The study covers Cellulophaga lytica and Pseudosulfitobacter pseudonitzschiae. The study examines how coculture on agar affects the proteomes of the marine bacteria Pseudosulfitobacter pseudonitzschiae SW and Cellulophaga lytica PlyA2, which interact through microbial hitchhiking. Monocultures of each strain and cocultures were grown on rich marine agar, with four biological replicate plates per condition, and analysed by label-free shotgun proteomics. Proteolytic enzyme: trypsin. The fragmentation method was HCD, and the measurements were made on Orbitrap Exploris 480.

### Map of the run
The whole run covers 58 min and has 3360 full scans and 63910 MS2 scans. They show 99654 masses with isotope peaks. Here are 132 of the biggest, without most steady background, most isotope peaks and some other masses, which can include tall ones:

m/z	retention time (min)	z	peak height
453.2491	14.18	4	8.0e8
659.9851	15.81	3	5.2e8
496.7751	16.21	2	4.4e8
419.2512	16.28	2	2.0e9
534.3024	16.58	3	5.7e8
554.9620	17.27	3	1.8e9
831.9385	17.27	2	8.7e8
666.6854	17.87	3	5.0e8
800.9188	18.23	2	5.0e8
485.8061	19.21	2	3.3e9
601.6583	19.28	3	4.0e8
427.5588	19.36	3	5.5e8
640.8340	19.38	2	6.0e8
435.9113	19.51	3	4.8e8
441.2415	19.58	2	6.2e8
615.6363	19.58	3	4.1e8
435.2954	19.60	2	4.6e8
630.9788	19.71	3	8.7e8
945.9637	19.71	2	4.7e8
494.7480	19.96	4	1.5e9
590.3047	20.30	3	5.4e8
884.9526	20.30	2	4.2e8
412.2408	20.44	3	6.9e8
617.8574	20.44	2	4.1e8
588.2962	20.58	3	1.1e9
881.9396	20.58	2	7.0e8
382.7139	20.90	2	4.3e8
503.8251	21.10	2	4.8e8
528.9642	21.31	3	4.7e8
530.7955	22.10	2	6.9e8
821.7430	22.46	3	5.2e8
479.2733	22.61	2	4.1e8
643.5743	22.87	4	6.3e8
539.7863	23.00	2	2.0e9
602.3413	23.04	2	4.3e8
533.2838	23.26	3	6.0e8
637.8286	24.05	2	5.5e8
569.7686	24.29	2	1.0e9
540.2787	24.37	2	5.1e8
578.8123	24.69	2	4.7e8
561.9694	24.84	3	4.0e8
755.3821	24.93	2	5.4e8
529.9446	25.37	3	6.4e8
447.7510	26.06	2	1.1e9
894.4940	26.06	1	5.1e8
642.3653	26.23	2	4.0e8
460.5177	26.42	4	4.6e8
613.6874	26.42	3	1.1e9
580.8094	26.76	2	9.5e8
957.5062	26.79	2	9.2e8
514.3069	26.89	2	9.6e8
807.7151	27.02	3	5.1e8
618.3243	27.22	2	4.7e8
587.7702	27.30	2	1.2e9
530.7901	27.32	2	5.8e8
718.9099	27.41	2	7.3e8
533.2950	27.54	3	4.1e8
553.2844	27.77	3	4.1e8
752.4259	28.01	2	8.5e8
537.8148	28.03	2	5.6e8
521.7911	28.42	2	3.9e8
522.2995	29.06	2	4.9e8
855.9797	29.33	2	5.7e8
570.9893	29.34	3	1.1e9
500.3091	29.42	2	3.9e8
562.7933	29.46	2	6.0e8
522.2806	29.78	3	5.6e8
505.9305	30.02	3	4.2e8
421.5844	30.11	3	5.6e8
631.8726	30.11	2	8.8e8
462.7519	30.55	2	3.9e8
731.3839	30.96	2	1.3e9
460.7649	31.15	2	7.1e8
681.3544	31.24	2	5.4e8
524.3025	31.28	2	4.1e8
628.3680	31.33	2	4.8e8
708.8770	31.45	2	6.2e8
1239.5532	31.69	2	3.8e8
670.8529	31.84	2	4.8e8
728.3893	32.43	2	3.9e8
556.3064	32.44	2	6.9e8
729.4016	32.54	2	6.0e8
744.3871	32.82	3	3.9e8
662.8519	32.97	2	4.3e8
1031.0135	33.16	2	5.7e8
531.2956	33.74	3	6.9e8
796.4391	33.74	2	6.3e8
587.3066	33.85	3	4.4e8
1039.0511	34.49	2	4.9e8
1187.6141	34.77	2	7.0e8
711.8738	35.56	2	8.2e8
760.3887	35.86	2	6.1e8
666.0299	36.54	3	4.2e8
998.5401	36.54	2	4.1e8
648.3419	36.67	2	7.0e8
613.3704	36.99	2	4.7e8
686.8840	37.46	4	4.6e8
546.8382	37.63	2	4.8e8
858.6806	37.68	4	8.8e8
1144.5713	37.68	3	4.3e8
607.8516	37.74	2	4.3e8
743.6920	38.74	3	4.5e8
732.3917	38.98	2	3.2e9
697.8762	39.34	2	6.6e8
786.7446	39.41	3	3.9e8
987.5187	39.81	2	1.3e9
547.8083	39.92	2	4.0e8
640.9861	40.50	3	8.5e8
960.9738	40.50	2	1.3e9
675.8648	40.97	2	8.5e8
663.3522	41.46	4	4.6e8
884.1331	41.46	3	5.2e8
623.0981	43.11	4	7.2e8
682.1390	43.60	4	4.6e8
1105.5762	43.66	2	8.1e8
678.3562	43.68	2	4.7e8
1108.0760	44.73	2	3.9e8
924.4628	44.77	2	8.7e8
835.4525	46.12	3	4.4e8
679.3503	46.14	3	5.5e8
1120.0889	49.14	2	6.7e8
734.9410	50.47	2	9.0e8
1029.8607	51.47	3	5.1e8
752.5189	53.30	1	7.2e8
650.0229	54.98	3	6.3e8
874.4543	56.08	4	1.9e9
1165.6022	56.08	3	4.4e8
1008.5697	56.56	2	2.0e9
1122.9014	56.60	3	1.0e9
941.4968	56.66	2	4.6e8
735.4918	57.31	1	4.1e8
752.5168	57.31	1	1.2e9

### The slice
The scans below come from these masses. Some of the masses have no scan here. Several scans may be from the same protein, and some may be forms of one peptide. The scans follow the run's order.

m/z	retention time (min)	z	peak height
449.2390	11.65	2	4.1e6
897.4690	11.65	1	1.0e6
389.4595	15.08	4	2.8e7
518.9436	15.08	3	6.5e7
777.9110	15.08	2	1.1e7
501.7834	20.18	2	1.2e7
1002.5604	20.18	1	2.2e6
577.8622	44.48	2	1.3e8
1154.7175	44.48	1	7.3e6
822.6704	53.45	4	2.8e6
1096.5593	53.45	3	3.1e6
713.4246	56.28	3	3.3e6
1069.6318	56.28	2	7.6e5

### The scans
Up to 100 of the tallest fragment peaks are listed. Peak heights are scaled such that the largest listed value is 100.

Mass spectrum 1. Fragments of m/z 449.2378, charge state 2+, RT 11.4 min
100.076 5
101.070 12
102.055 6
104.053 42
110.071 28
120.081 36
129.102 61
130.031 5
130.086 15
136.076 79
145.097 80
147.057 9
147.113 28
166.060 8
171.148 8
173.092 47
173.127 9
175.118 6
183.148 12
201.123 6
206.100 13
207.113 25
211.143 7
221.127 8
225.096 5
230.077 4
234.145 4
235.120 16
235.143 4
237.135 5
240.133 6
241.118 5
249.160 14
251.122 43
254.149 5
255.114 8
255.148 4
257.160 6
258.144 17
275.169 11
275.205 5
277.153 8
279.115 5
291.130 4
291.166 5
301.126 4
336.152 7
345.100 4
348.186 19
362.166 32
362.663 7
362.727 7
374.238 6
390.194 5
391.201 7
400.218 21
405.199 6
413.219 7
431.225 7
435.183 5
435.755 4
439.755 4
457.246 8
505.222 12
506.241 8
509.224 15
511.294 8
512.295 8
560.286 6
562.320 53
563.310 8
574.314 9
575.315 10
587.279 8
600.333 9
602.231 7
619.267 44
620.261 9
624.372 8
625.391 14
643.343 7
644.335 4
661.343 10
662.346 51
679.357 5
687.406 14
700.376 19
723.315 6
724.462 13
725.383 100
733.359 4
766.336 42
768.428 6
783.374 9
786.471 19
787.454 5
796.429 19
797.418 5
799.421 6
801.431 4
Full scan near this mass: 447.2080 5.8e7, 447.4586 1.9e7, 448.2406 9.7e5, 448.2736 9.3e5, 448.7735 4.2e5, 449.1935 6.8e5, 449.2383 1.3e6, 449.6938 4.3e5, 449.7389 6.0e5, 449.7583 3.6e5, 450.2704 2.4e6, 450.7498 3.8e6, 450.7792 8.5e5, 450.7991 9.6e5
Fragment annotation: 147.11 -> y1 +K; 234.15 -> y2 +S; 291.17 -> y3 +G; 348.19 -> y4 +G; 562.32 -> y6 +IT; 725.38 -> y7 +Y; 173.09 -> b2 +TA; 336.15 -> b3 +Y; 129.10 -> y1-H2O; 130.09 -> y1-NH3; 431.23 -> b4-H2O; 733.36 -> b8-H2O; 145.10 -> a2; 136.08 -> immonium Y
Proposed peptide: TAYITGGSK (firm)

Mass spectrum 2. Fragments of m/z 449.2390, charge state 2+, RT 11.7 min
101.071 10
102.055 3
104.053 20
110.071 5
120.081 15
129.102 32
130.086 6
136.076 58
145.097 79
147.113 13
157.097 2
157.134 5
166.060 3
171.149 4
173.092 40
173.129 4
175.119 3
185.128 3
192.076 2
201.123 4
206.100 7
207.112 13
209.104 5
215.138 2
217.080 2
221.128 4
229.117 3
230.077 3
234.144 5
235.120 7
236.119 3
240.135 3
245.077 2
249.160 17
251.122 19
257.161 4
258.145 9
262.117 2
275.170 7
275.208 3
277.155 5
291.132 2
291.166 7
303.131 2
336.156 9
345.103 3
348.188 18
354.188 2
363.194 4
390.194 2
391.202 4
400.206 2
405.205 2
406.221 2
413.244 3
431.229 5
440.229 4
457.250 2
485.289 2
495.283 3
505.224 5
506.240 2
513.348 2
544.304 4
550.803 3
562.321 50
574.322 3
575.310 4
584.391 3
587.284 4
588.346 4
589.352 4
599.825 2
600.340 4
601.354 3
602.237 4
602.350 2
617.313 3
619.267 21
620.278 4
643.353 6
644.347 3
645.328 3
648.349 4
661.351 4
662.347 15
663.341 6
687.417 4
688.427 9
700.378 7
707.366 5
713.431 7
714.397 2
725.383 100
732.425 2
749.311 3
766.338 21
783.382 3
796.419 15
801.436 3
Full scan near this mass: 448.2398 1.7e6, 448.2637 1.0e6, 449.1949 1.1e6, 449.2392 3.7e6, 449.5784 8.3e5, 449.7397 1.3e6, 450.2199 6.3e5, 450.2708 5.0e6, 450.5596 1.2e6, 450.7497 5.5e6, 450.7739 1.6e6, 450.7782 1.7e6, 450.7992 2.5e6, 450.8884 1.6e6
Same precursor as scan 1 and at about the same time. Shared peaks include that scan's b2, b3, y1, y2, y3, y4, y6 and y7.
Fragment annotation: 147.11 -> y1 +K; 234.14 -> y2 +S; 291.17 -> y3 +G; 348.19 -> y4 +G; 562.32 -> y6 +IT; 725.38 -> y7 +Y; 363.19 -> y7 2+; 796.42 -> y8 +A; 173.09 -> b2 +TA; 336.16 -> b3 +Y; 129.10 -> y1-H2O; 130.09 -> y1-NH3; 544.30 -> y6-H2O; 707.37 -> y7-H2O; 354.19 -> y7-H2O 2+; 431.23 -> b4-H2O; 145.10 -> a2; 440.23 -> precursor-H2O 2+; 215.14 -> internal IT; 249.16 -> internal YI-CO; 277.16 -> internal YI; 303.13 -> internal TGGS; 136.08 -> immonium Y
Proposed peptide: TAYITGGSK (firm)

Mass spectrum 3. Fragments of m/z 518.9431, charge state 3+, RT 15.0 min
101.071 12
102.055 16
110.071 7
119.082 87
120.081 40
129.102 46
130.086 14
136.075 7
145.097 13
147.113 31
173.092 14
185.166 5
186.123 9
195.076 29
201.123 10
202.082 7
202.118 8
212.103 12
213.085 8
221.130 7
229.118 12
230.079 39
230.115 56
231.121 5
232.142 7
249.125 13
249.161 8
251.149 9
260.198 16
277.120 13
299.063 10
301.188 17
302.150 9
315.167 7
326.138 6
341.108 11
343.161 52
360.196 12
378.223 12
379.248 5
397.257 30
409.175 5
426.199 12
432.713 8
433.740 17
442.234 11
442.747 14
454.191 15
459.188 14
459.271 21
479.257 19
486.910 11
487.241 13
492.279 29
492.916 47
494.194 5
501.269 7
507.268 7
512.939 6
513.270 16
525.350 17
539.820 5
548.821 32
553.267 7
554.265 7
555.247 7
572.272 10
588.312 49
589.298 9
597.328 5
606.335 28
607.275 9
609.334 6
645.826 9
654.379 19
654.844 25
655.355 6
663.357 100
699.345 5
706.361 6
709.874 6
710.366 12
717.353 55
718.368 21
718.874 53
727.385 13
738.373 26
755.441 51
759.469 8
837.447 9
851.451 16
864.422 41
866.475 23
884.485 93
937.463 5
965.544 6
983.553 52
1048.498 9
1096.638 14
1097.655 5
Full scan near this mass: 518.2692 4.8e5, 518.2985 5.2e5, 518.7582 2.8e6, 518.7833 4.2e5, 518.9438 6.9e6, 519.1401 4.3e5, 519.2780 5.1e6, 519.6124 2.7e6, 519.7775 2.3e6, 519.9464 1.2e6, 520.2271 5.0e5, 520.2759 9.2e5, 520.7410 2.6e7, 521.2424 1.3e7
Fragment annotation: 147.11 -> y1 +K; 260.20 -> y2 +L; 397.26 -> y3 +H; 525.35 -> y4 +K; 755.44 -> y6 +TE; 378.22 -> y6 2+; 884.49 -> y7 +E; 442.75 -> y7 2+; 983.55 -> y8 +V; 492.28 -> y8 2+; 1096.64 -> y9 +L; 548.82 -> y9 2+; 606.34 -> y10 2+ +D; 663.36 -> y11 2+ +N; 727.39 -> y12 2+ +Q; 230.12 -> b2 +TQ; 459.19 -> b4 +ND; 572.27 -> b5 +L; 129.10 -> y1-H2O; 130.09 -> y1-NH3; 379.25 -> y3-H2O; 866.48 -> y7-H2O; 433.74 -> y7-H2O 2+; 965.54 -> y8-H2O; 539.82 -> y9-H2O 2+; 597.33 -> y10-H2O 2+; 654.84 -> y11-NH3 2+; 718.87 -> y12-NH3 2+; 212.10 -> b2-H2O; 213.09 -> b2-NH3; 555.25 -> b5-NH3; 202.12 -> a2; 512.94 -> precursor-H2O 3+; 513.27 -> precursor-NH3 3+; 201.12 -> internal DL-CO; 202.08 -> internal ND-CO; 229.12 -> internal DL; 230.08 -> internal ND; 251.15 -> internal HL; 343.16 -> internal NDL; 101.07 -> immonium Q; 102.06 -> immonium E; 110.07 -> immonium H
Proposed peptide: TQNDLVETEKHLK (firm)
Likely co-fragmented peptide: ATFEEVQGR (2+, m/z 518.76): 173.09 -> b2; 232.14 -> y2; 360.20 -> y3; 459.27 -> y4; 588.31 -> y5; 717.35 -> y6; 864.42 -> y7

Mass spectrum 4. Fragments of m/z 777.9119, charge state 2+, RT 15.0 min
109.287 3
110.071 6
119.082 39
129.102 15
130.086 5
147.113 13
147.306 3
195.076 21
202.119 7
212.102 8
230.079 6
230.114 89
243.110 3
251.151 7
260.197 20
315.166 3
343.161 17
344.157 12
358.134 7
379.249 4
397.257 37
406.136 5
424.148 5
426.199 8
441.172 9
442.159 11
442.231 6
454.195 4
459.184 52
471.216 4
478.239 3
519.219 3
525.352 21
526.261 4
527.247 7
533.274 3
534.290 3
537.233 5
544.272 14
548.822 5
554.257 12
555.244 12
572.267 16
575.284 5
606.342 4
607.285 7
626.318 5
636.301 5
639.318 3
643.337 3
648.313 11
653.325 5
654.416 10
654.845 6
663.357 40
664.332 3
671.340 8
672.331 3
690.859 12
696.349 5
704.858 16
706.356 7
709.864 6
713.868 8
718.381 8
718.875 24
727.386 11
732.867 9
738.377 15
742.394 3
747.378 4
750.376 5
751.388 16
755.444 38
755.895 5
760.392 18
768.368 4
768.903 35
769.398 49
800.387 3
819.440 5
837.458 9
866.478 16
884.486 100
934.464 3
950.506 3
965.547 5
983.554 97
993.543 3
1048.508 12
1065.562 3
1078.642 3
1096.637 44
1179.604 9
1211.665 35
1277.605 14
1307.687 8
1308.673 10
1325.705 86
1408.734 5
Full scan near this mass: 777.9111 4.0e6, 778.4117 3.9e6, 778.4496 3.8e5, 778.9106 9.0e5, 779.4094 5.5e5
Same neutral mass as scan 3, at another charge and at about the same time. Recurring here: that scan's y4, y6, y7, y8, y9, y9 2+, y11 2+ and y12 2+.
Fragment annotation: 147.11 -> y1 +K; 260.20 -> y2 +L; 397.26 -> y3 +H; 525.35 -> y4 +K; 755.44 -> y6 +TE; 884.49 -> y7 +E; 983.55 -> y8 +V; 1096.64 -> y9 +L; 548.82 -> y9 2+; 1211.67 -> y10 +D; 1325.71 -> y11 +N; 663.36 -> y11 2+; 727.39 -> y12 2+ +Q; 230.11 -> b2 +TQ; 344.16 -> b3 +N; 459.18 -> b4 +D; 572.27 -> b5 +L; 671.34 -> b6 +V; 800.39 -> b7 +E; 648.31 -> b11 2+; 704.86 -> b12 2+ +L; 129.10 -> y1-H2O; 130.09 -> y1-NH3; 866.48 -> y7-H2O; 965.55 -> y8-H2O; 1307.69 -> y11-H2O; 1308.67 -> y11-NH3; 654.85 -> y11-NH3 2+; 718.38 -> y12-H2O 2+; 718.88 -> y12-NH3 2+; 212.10 -> b2-H2O; 441.17 -> b4-H2O; 442.16 -> b4-NH3; 554.26 -> b5-H2O; 555.24 -> b5-NH3; 653.33 -> b6-H2O; 1277.61 -> b11-H2O; 696.35 -> b12-NH3 2+; 202.12 -> a2; 544.27 -> a5; 643.34 -> a6; 768.90 -> precursor-H2O 2+; 769.40 -> precursor-NH3 2+; 230.08 -> internal ND; 243.11 -> internal QN; 251.15 -> internal HL; 343.16 -> internal NDL; 358.13 -> internal QND; 442.23 -> internal NDLV; 110.07 -> immonium H
Proposed peptide: TQNDLVETEKHLK (firm)

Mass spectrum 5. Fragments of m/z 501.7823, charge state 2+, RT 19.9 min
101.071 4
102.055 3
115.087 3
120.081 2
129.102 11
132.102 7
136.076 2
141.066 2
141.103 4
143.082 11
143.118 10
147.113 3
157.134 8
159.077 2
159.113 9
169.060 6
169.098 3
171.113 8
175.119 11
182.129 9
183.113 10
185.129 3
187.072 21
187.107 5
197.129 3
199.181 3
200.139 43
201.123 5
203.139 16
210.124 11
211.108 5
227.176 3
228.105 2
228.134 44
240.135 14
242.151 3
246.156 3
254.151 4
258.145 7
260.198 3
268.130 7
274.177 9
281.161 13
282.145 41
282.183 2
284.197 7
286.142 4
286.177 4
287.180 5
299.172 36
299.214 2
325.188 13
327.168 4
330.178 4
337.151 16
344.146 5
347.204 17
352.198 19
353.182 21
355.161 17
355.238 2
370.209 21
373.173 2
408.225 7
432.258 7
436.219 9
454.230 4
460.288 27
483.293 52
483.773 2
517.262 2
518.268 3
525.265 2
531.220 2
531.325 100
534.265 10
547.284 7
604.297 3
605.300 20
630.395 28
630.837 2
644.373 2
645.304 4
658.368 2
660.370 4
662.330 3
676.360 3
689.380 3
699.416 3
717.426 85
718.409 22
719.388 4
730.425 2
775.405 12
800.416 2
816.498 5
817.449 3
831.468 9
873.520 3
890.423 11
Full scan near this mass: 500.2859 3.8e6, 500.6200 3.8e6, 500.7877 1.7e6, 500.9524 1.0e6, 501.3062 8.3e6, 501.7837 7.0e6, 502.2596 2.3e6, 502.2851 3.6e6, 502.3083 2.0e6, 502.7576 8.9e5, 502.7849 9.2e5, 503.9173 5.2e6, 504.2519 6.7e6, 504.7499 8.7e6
Fragment annotation: 175.12 -> y1 +R; 246.16 -> y2 +A; 347.20 -> y3 +T; 460.29 -> y4 +I; 531.33 -> y5 +A; 630.40 -> y6 +V; 717.43 -> y7 +S; 816.50 -> y8 +V; 873.52 -> y9 +G; 187.07 -> b2 +EG; 286.14 -> b3 +V; 373.17 -> b4 +S; 330.18 -> y3-NH3; 699.42 -> y7-H2O; 169.06 -> b2-H2O; 268.13 -> b3-H2O; 355.16 -> b4-H2O; 454.23 -> b5-H2O; 525.27 -> b6-H2O; 102.06 -> a1; 159.08 -> a2; 258.15 -> a3; 284.20 -> internal VAI; 286.18 -> internal VSV
Proposed peptide: EGVSVAITAR (firm)
Likely co-fragmented peptide: IDDIDGISR (2+, m/z 502.26): 344.15 -> b3; 432.26 -> y4; 547.28 -> y5; 660.37 -> y6; 890.42 -> y8

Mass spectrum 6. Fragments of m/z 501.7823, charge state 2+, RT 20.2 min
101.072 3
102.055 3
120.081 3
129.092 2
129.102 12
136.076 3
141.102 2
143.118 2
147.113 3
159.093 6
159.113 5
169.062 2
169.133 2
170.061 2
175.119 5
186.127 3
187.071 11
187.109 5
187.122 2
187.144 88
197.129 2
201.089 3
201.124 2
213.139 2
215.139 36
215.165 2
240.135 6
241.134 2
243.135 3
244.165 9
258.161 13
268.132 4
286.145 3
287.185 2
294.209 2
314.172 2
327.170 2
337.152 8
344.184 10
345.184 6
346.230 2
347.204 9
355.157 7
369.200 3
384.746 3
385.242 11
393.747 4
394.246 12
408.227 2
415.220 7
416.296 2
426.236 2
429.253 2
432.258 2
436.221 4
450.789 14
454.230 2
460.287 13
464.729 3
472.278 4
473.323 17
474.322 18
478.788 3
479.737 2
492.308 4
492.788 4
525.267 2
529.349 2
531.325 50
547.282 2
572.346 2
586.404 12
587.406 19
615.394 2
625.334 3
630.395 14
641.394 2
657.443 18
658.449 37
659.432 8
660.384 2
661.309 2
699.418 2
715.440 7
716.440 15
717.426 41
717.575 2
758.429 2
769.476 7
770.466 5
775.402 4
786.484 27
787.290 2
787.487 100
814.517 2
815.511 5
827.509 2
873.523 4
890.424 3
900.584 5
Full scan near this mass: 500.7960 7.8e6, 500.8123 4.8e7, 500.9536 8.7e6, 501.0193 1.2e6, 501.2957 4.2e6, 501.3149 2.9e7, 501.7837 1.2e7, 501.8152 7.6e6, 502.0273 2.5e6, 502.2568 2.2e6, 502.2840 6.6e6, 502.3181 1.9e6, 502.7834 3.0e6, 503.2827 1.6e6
The same precursor as scan 5 and at about the same time. Recurring here: that scan's b2, y1, y3, y4, y5, y6, y7 and y9.
Fragment annotation: 175.12 -> y1 +R; 347.20 -> y3 +TA; 460.29 -> y4 +I; 531.33 -> y5 +A; 630.40 -> y6 +V; 717.43 -> y7 +S; 873.52 -> y9 +GV; 187.07 -> b2 +EG; 699.42 -> y7-H2O; 169.06 -> b2-H2O; 268.13 -> b3-H2O; 454.23 -> b5-H2O; 525.27 -> b6-H2O; 102.06 -> a1; 385.24 -> internal VAIT
Proposed peptide: EGVSVAITAR (firm)
Likely co-fragmented peptide: TLEALGLRK (2+, m/z 500.81): 147.11 -> y1; 215.14 -> b2; 344.18 -> b3; 415.22 -> b4; 416.30 -> y3; 473.32 -> y4; 586.40 -> y5; 657.44 -> y6; 786.48 -> y7

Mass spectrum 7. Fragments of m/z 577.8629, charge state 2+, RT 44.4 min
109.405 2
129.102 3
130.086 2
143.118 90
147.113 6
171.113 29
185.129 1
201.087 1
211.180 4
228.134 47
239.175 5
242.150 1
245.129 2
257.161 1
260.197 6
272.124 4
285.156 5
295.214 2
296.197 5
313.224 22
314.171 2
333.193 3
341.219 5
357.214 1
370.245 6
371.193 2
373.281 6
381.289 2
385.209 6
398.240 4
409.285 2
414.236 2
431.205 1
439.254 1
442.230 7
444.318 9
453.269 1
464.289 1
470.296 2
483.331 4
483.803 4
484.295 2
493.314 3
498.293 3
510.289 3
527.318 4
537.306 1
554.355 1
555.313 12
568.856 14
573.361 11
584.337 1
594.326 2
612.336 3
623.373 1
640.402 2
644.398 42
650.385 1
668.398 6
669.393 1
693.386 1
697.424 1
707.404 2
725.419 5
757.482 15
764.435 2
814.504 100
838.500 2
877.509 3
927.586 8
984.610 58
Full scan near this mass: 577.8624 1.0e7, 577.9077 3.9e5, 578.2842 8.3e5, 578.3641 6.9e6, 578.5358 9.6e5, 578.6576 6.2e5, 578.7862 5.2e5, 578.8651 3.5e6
Fragment annotation: 147.11 -> y1 +K; 260.20 -> y2 +L; 373.28 -> y3 +L; 444.32 -> y4 +A; 573.36 -> y5 +E; 644.40 -> y6 +A; 757.48 -> y7 +I; 814.50 -> y8 +G; 927.59 -> y9 +L; 984.61 -> y10 +G; 171.11 -> b2 +GI; 228.13 -> b3 +G; 341.22 -> b4 +L; 398.24 -> b5 +G; 129.10 -> y1-H2O; 130.09 -> y1-NH3; 483.80 -> y10-H2O 2+; 484.30 -> y10-NH3 2+; 493.31 -> b6-H2O; 764.44 -> b9-H2O; 877.51 -> b10-H2O; 143.12 -> a2; 313.22 -> a4; 370.25 -> a5; 568.86 -> precursor-H2O 2+; 185.13 -> internal IA; 201.09 -> internal AE; 242.15 -> internal GIA; 272.12 -> internal AEA; 314.17 -> internal IAE; 371.19 -> internal GIAE; 385.21 -> internal IAEA
Proposed peptide: GIGLGIAEALLK (firm)

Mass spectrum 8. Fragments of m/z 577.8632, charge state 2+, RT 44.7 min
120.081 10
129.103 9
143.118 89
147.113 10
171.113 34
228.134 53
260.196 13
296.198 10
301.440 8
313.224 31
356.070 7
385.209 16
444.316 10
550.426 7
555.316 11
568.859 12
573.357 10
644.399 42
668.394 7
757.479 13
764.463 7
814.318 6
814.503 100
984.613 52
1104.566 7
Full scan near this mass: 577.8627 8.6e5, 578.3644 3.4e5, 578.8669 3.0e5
The same precursor as scan 7 and at about the same time. Shared peaks include that scan's y1, y2, y4, y5, y6, y7, y8 and y10.
Fragment annotation: 147.11 -> y1 +K; 260.20 -> y2 +L; 444.32 -> y4 +AL; 573.36 -> y5 +E; 644.40 -> y6 +A; 757.48 -> y7 +I; 814.50 -> y8 +G; 984.61 -> y10 +GL; 171.11 -> b2 +GI; 228.13 -> b3 +G; 129.10 -> y1-H2O; 143.12 -> a2; 568.86 -> precursor-H2O 2+; 385.21 -> internal IAEA
Proposed peptide: GIGLGIAEALLK (firm)

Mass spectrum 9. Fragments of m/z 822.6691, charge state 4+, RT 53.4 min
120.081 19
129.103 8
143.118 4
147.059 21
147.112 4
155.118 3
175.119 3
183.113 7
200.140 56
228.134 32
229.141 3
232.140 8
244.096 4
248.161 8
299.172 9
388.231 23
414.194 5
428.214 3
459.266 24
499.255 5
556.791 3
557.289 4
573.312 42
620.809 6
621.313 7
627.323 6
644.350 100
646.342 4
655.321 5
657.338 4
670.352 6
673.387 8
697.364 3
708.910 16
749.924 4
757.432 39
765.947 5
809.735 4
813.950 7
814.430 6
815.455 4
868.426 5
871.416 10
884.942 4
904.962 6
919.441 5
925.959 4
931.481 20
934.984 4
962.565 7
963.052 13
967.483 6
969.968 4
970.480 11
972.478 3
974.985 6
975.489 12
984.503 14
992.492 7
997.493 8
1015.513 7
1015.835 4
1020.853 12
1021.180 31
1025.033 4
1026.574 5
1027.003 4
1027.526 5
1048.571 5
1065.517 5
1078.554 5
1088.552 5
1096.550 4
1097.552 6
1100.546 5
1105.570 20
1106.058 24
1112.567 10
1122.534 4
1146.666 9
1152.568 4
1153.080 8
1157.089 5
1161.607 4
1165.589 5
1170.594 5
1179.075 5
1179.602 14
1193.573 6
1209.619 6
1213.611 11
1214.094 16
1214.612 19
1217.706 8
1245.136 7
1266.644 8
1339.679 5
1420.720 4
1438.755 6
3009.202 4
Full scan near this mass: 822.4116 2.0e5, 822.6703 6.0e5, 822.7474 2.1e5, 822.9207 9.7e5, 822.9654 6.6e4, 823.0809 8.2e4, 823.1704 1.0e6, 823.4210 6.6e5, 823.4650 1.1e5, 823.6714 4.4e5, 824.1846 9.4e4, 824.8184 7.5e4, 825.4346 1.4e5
Fragment annotation: 175.12 -> y1 +R; 232.14 -> y2 +G; 388.23 -> y4 +GV; 459.27 -> y5 +A; 573.31 -> y6 +N; 644.35 -> y7 +A; 757.43 -> y8 +I; 931.48 -> y9 +C[+71.0371]; 1078.55 -> y10 +F; 1193.57 -> y11 +D; 1420.72 -> y14 +GGL; 974.99 -> y18 2+; 1088.55 -> y20 2+ +QV; 1152.57 -> y21 2+ +Q; 1020.85 -> y28 3+; 228.13 -> b2 +NL; 299.17 -> b3 +A; 414.19 -> b4 +D; 871.42 -> b8; 984.50 -> b9 +I; 1112.57 -> b10 +Q; 556.79 -> b10 2+; 620.81 -> b11 2+ +Q; 1339.68 -> b12 +V; 670.35 -> b12 2+; 1438.76 -> b13 +V; 1105.57 -> b20 2+; 1179.08 -> b21 2+ +F; 967.48 -> b26 3+; 627.32 -> y7-NH3; 1015.51 -> y19-H2O 2+; 925.96 -> b16-NH3 2+; 1096.55 -> b20-H2O 2+; 1170.59 -> b21-NH3 2+; 200.14 -> a2; 120.08 -> immonium F; 557.29 -> b10 2+ isotope; 621.31 -> b11 2+ isotope; 975.49 -> y18 2+ isotope; 1021.18 -> y28 3+ isotope
Proposed peptide: NLADEEKAIQQVVDKWGGLDFC[+71.0371]IANAGVGR (good)

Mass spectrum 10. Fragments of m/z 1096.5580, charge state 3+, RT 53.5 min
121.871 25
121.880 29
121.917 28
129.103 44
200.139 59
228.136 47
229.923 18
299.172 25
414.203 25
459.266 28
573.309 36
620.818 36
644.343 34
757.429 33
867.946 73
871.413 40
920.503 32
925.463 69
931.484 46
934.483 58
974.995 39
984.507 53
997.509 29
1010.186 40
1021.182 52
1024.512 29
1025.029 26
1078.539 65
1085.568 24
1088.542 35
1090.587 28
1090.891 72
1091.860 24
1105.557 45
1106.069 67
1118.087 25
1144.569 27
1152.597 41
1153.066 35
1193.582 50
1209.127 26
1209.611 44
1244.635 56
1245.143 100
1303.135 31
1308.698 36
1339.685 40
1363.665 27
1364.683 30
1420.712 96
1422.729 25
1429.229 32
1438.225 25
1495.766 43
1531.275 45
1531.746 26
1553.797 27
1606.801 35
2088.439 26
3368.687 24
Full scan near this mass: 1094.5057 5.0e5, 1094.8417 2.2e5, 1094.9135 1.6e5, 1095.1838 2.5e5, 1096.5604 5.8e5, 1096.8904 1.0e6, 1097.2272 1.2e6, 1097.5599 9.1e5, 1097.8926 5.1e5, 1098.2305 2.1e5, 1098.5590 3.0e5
Same neutral mass as scan 9, in a different charge state and at about the same time. The peaks in common include scan 9's y7, y8, y9, y10, y11, y14, y18 2+ and y20 2+.
Fragment annotation: 459.27 -> y5; 573.31 -> y6 +N; 644.34 -> y7 +A; 757.43 -> y8 +I; 931.48 -> y9 +C[+71.0371]; 1078.54 -> y10 +F; 1193.58 -> y11 +D; 1363.67 -> y13 +GL; 1420.71 -> y14 +G; 1606.80 -> y15 +W; 867.95 -> y16 2+ +K; 925.46 -> y17 2+ +D; 975.00 -> y18 2+ +V; 1024.51 -> y19 2+ +V; 1088.54 -> y20 2+ +Q; 1152.60 -> y21 2+ +Q; 1209.13 -> y22 2+ +I; 1244.64 -> y23 2+ +A; 1308.70 -> y24 2+ +K; 228.14 -> b2 +NL; 299.17 -> b3 +A; 414.20 -> b4 +D; 871.41 -> b8; 984.51 -> b9 +I; 620.82 -> b11 2+ +QQ; 1339.69 -> b12 +V; 1553.80 -> b14 +VD; 934.48 -> b16 2+ +KW; 1105.56 -> b20 2+; 1364.68 -> y25-NH3 2+; 1429.23 -> y26-NH3 2+; 200.14 -> a2; 1090.89 -> precursor-NH3 3+; 1245.14 -> y23 2+ isotope
Proposed peptide: NLADEEKAIQQVVDKWGGLDFC[+71.0371]IANAGVGR (good)

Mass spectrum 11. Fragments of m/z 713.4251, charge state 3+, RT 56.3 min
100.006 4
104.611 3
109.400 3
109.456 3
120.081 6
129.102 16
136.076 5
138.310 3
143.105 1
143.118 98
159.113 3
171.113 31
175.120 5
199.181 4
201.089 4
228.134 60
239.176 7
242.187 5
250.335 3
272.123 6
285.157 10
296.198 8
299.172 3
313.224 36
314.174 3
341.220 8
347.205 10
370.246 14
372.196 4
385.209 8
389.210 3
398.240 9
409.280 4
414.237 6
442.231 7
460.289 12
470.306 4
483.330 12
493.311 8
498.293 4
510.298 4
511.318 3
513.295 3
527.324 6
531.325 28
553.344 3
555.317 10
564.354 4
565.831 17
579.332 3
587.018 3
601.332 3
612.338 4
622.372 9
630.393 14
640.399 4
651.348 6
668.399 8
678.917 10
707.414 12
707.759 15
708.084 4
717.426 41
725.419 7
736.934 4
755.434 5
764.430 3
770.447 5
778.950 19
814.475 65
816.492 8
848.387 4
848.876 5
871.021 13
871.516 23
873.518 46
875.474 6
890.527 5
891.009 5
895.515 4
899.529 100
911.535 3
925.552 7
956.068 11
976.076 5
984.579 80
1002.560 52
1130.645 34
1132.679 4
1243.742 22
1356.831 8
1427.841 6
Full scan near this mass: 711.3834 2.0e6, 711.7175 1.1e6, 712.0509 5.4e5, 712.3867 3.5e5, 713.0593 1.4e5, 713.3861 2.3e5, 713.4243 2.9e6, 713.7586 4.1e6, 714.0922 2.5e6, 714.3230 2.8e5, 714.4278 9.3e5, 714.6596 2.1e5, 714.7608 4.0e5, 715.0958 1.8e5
Compared with scan 8, the neutral mass is about 983.54 Da heavier. Recurring here: that scan's b2 and b3. Shifted by that mass: that scan's y1 to 1130.65 (y11 here), y2 to 1243.74 (y12 here), y4 to 1427.84 (y14 here).
Fragment annotation: 175.12 -> y1 +R; 347.21 -> y3 +TA; 460.29 -> y4 +I; 531.33 -> y5 +A; 630.39 -> y6 +V; 717.43 -> y7 +S; 816.49 -> y8 +V; 873.52 -> y9 +G; 1002.56 -> y10 +E; 1130.65 -> y11 +K; 565.83 -> y11 2+; 1243.74 -> y12 +L; 622.37 -> y12 2+; 1356.83 -> y13 +L; 678.92 -> y13 2+; 1427.84 -> y14 +A; 778.95 -> y15 2+ +E; 814.48 -> y16 2+ +A; 871.02 -> y17 2+ +I; 899.53 -> y18 2+ +G; 956.07 -> y19 2+ +L; 984.58 -> y20 2+ +G; 171.11 -> b2 +GI; 228.13 -> b3 +G; 341.22 -> b4 +L; 398.24 -> b5 +G; 511.32 -> b6 +I; 895.52 -> b10; 770.45 -> y15-NH3 2+; 890.53 -> y18-H2O 2+; 891.01 -> y18-NH3 2+; 976.08 -> y20-NH3 2+; 493.31 -> b6-H2O; 564.35 -> b7-H2O; 764.43 -> b9-H2O; 143.12 -> a2; 313.22 -> a4; 370.25 -> a5; 483.33 -> a6; 707.41 -> precursor-H2O 3+; 707.76 -> precursor-NH3 3+; 201.09 -> internal AE; 242.19 -> internal LK; 272.12 -> internal AEA; 314.17 -> internal IAE; 385.21 -> internal IAEA; 414.24 -> internal KEGV; 871.52 -> y17 2+ isotope
Proposed peptide: GIGLGIAEALLKEGVSVAITAR (firm)

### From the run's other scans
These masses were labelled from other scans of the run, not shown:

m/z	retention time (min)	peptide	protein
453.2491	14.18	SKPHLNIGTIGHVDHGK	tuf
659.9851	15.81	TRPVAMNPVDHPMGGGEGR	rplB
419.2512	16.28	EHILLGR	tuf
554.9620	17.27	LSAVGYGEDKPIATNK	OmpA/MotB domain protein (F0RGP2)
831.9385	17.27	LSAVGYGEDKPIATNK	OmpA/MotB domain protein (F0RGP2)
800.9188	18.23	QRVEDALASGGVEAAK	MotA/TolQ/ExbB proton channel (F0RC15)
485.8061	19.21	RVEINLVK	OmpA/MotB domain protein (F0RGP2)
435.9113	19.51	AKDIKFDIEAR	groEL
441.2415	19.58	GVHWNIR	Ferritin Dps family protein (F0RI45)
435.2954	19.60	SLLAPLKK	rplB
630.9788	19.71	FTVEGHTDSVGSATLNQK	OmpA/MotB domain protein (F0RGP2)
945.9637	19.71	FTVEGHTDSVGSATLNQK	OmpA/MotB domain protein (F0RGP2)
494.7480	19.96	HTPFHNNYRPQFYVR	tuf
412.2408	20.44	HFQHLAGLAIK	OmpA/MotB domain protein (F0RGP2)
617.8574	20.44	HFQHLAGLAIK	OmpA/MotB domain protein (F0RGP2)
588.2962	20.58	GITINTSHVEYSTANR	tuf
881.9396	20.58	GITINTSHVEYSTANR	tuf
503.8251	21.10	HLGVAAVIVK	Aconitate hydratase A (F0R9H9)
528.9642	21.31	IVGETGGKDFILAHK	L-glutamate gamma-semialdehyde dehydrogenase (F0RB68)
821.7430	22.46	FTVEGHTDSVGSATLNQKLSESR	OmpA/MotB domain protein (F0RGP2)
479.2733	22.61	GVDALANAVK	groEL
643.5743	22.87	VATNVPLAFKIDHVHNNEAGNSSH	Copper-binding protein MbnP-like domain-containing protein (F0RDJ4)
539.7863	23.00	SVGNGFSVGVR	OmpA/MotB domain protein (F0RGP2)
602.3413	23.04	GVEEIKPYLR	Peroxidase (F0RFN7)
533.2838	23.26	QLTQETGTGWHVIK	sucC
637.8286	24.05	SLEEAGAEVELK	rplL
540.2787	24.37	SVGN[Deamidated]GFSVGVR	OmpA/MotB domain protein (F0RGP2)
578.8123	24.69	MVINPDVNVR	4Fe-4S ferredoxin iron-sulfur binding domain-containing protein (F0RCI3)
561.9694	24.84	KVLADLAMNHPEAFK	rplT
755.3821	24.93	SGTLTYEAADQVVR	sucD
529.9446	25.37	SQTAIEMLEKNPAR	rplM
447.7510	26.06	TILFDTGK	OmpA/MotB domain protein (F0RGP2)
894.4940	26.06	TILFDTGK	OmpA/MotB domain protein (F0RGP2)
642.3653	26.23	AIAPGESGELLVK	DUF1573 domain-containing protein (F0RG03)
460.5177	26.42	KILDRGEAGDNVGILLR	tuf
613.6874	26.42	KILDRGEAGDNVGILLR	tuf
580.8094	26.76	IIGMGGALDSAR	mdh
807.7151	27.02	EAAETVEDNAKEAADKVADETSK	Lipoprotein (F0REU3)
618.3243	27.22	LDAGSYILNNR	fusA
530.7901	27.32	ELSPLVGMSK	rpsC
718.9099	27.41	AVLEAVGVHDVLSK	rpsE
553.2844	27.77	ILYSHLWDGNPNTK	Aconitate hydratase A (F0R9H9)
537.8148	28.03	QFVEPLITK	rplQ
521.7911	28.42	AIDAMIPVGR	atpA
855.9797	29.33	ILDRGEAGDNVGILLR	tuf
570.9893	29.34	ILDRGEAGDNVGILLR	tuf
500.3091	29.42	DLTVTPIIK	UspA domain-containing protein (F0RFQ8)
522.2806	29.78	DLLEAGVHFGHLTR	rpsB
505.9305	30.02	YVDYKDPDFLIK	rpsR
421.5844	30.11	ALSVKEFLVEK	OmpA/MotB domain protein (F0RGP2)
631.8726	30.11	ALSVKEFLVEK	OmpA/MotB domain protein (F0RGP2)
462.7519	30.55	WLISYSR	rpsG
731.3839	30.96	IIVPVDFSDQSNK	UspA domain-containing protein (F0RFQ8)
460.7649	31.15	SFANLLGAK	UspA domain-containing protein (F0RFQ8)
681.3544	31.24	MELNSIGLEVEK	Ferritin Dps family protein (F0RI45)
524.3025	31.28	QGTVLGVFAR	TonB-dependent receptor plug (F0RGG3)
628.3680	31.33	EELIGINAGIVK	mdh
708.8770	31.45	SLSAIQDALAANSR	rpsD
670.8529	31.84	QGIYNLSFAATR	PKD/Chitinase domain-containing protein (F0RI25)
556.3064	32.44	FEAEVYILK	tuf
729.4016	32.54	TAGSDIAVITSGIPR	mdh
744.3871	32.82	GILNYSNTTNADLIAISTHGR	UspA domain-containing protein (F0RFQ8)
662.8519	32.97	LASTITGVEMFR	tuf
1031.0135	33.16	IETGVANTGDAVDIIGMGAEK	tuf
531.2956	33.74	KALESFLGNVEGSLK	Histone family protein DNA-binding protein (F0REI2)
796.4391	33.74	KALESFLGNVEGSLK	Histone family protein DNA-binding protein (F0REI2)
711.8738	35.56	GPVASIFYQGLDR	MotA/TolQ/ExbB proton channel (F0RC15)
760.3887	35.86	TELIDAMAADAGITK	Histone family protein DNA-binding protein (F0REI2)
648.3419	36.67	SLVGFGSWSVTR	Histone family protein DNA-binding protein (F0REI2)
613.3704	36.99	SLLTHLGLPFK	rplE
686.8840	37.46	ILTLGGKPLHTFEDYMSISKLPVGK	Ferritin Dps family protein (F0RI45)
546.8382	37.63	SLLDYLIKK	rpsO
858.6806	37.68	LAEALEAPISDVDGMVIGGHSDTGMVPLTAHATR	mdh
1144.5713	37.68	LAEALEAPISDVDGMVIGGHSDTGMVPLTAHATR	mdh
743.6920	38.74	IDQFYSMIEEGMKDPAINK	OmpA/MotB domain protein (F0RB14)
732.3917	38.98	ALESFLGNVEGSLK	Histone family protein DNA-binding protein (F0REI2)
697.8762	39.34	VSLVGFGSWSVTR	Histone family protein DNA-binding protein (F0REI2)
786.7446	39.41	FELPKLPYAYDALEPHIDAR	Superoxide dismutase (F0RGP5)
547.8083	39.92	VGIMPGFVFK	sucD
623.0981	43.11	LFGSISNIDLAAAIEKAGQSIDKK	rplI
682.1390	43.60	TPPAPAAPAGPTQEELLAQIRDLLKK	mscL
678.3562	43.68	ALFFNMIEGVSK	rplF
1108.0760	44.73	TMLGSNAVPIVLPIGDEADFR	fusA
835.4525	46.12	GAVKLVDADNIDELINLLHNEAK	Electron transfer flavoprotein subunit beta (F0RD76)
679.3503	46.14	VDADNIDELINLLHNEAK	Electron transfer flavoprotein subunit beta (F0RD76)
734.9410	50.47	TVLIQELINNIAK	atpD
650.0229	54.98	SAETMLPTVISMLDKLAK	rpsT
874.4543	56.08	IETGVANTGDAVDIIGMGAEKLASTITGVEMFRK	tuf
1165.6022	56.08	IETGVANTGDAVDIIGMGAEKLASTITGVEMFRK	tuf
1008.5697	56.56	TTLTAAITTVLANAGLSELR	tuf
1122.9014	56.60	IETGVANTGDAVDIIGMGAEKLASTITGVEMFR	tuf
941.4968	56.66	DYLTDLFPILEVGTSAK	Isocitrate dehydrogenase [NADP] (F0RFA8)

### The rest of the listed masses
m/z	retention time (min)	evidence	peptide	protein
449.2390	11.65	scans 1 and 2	TAYITGGSK	3-oxoacyl-(Acyl-carrier-protein) reductase (F0RBT3)
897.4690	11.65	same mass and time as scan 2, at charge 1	TAYITGGSK	3-oxoacyl-(Acyl-carrier-protein) reductase (F0RBT3)
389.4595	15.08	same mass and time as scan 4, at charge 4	TQNDLVETEKHLK	3-oxoacyl-(Acyl-carrier-protein) reductase (F0RBT3)
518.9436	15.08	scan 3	TQNDLVETEKHLK	3-oxoacyl-(Acyl-carrier-protein) reductase (F0RBT3)
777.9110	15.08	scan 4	TQNDLVETEKHLK	3-oxoacyl-(Acyl-carrier-protein) reductase (F0RBT3)
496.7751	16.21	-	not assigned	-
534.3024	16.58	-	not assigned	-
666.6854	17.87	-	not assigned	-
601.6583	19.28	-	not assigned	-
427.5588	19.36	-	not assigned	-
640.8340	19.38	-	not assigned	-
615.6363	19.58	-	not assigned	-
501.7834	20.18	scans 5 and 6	EGVSVAITAR	3-oxoacyl-(Acyl-carrier-protein) reductase (F0RBT3)
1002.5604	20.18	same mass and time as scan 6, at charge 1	EGVSVAITAR	3-oxoacyl-(Acyl-carrier-protein) reductase (F0RBT3)
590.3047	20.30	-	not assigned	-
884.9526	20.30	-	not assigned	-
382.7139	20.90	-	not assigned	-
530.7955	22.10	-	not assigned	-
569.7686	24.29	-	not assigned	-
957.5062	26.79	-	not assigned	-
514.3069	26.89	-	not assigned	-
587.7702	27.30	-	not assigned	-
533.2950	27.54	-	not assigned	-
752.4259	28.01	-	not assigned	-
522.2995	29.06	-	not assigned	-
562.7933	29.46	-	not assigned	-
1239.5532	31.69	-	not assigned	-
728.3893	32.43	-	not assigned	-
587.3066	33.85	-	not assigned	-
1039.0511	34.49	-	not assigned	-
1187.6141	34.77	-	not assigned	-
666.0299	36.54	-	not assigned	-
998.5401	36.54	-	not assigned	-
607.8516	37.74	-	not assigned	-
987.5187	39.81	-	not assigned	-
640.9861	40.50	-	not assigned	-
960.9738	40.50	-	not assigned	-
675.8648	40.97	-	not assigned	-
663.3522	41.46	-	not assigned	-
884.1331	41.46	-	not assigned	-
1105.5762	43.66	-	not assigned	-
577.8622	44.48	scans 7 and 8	GIGLGIAEALLK	3-oxoacyl-(Acyl-carrier-protein) reductase (F0RBT3)
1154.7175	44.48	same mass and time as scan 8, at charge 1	GIGLGIAEALLK	3-oxoacyl-(Acyl-carrier-protein) reductase (F0RBT3)
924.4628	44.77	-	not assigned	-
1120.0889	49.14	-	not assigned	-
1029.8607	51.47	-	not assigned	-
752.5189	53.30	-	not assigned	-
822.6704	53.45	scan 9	NLADEEKAIQQVVDKWGGLDFC[+71.0371]IANAGVGR	3-oxoacyl-(Acyl-carrier-protein) reductase (F0RBT3)
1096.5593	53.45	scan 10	NLADEEKAIQQVVDKWGGLDFC[+71.0371]IANAGVGR	3-oxoacyl-(Acyl-carrier-protein) reductase (F0RBT3)
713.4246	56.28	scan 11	GIGLGIAEALLKEGVSVAITAR	3-oxoacyl-(Acyl-carrier-protein) reductase (F0RBT3)
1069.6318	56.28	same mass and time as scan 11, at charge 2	GIGLGIAEALLKEGVSVAITAR	3-oxoacyl-(Acyl-carrier-protein) reductase (F0RBT3)
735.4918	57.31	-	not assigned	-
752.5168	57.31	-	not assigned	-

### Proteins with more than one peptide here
- Scans 1, 2, 3, 4, 5, 6, 7, 8, 9, 10 and 11: 6 peptides of 3-oxoacyl-(Acyl-carrier-protein) reductase (Celly_0716, F0RBT3). These scans cover residues 4-47 and 63-92 of its 237 residues.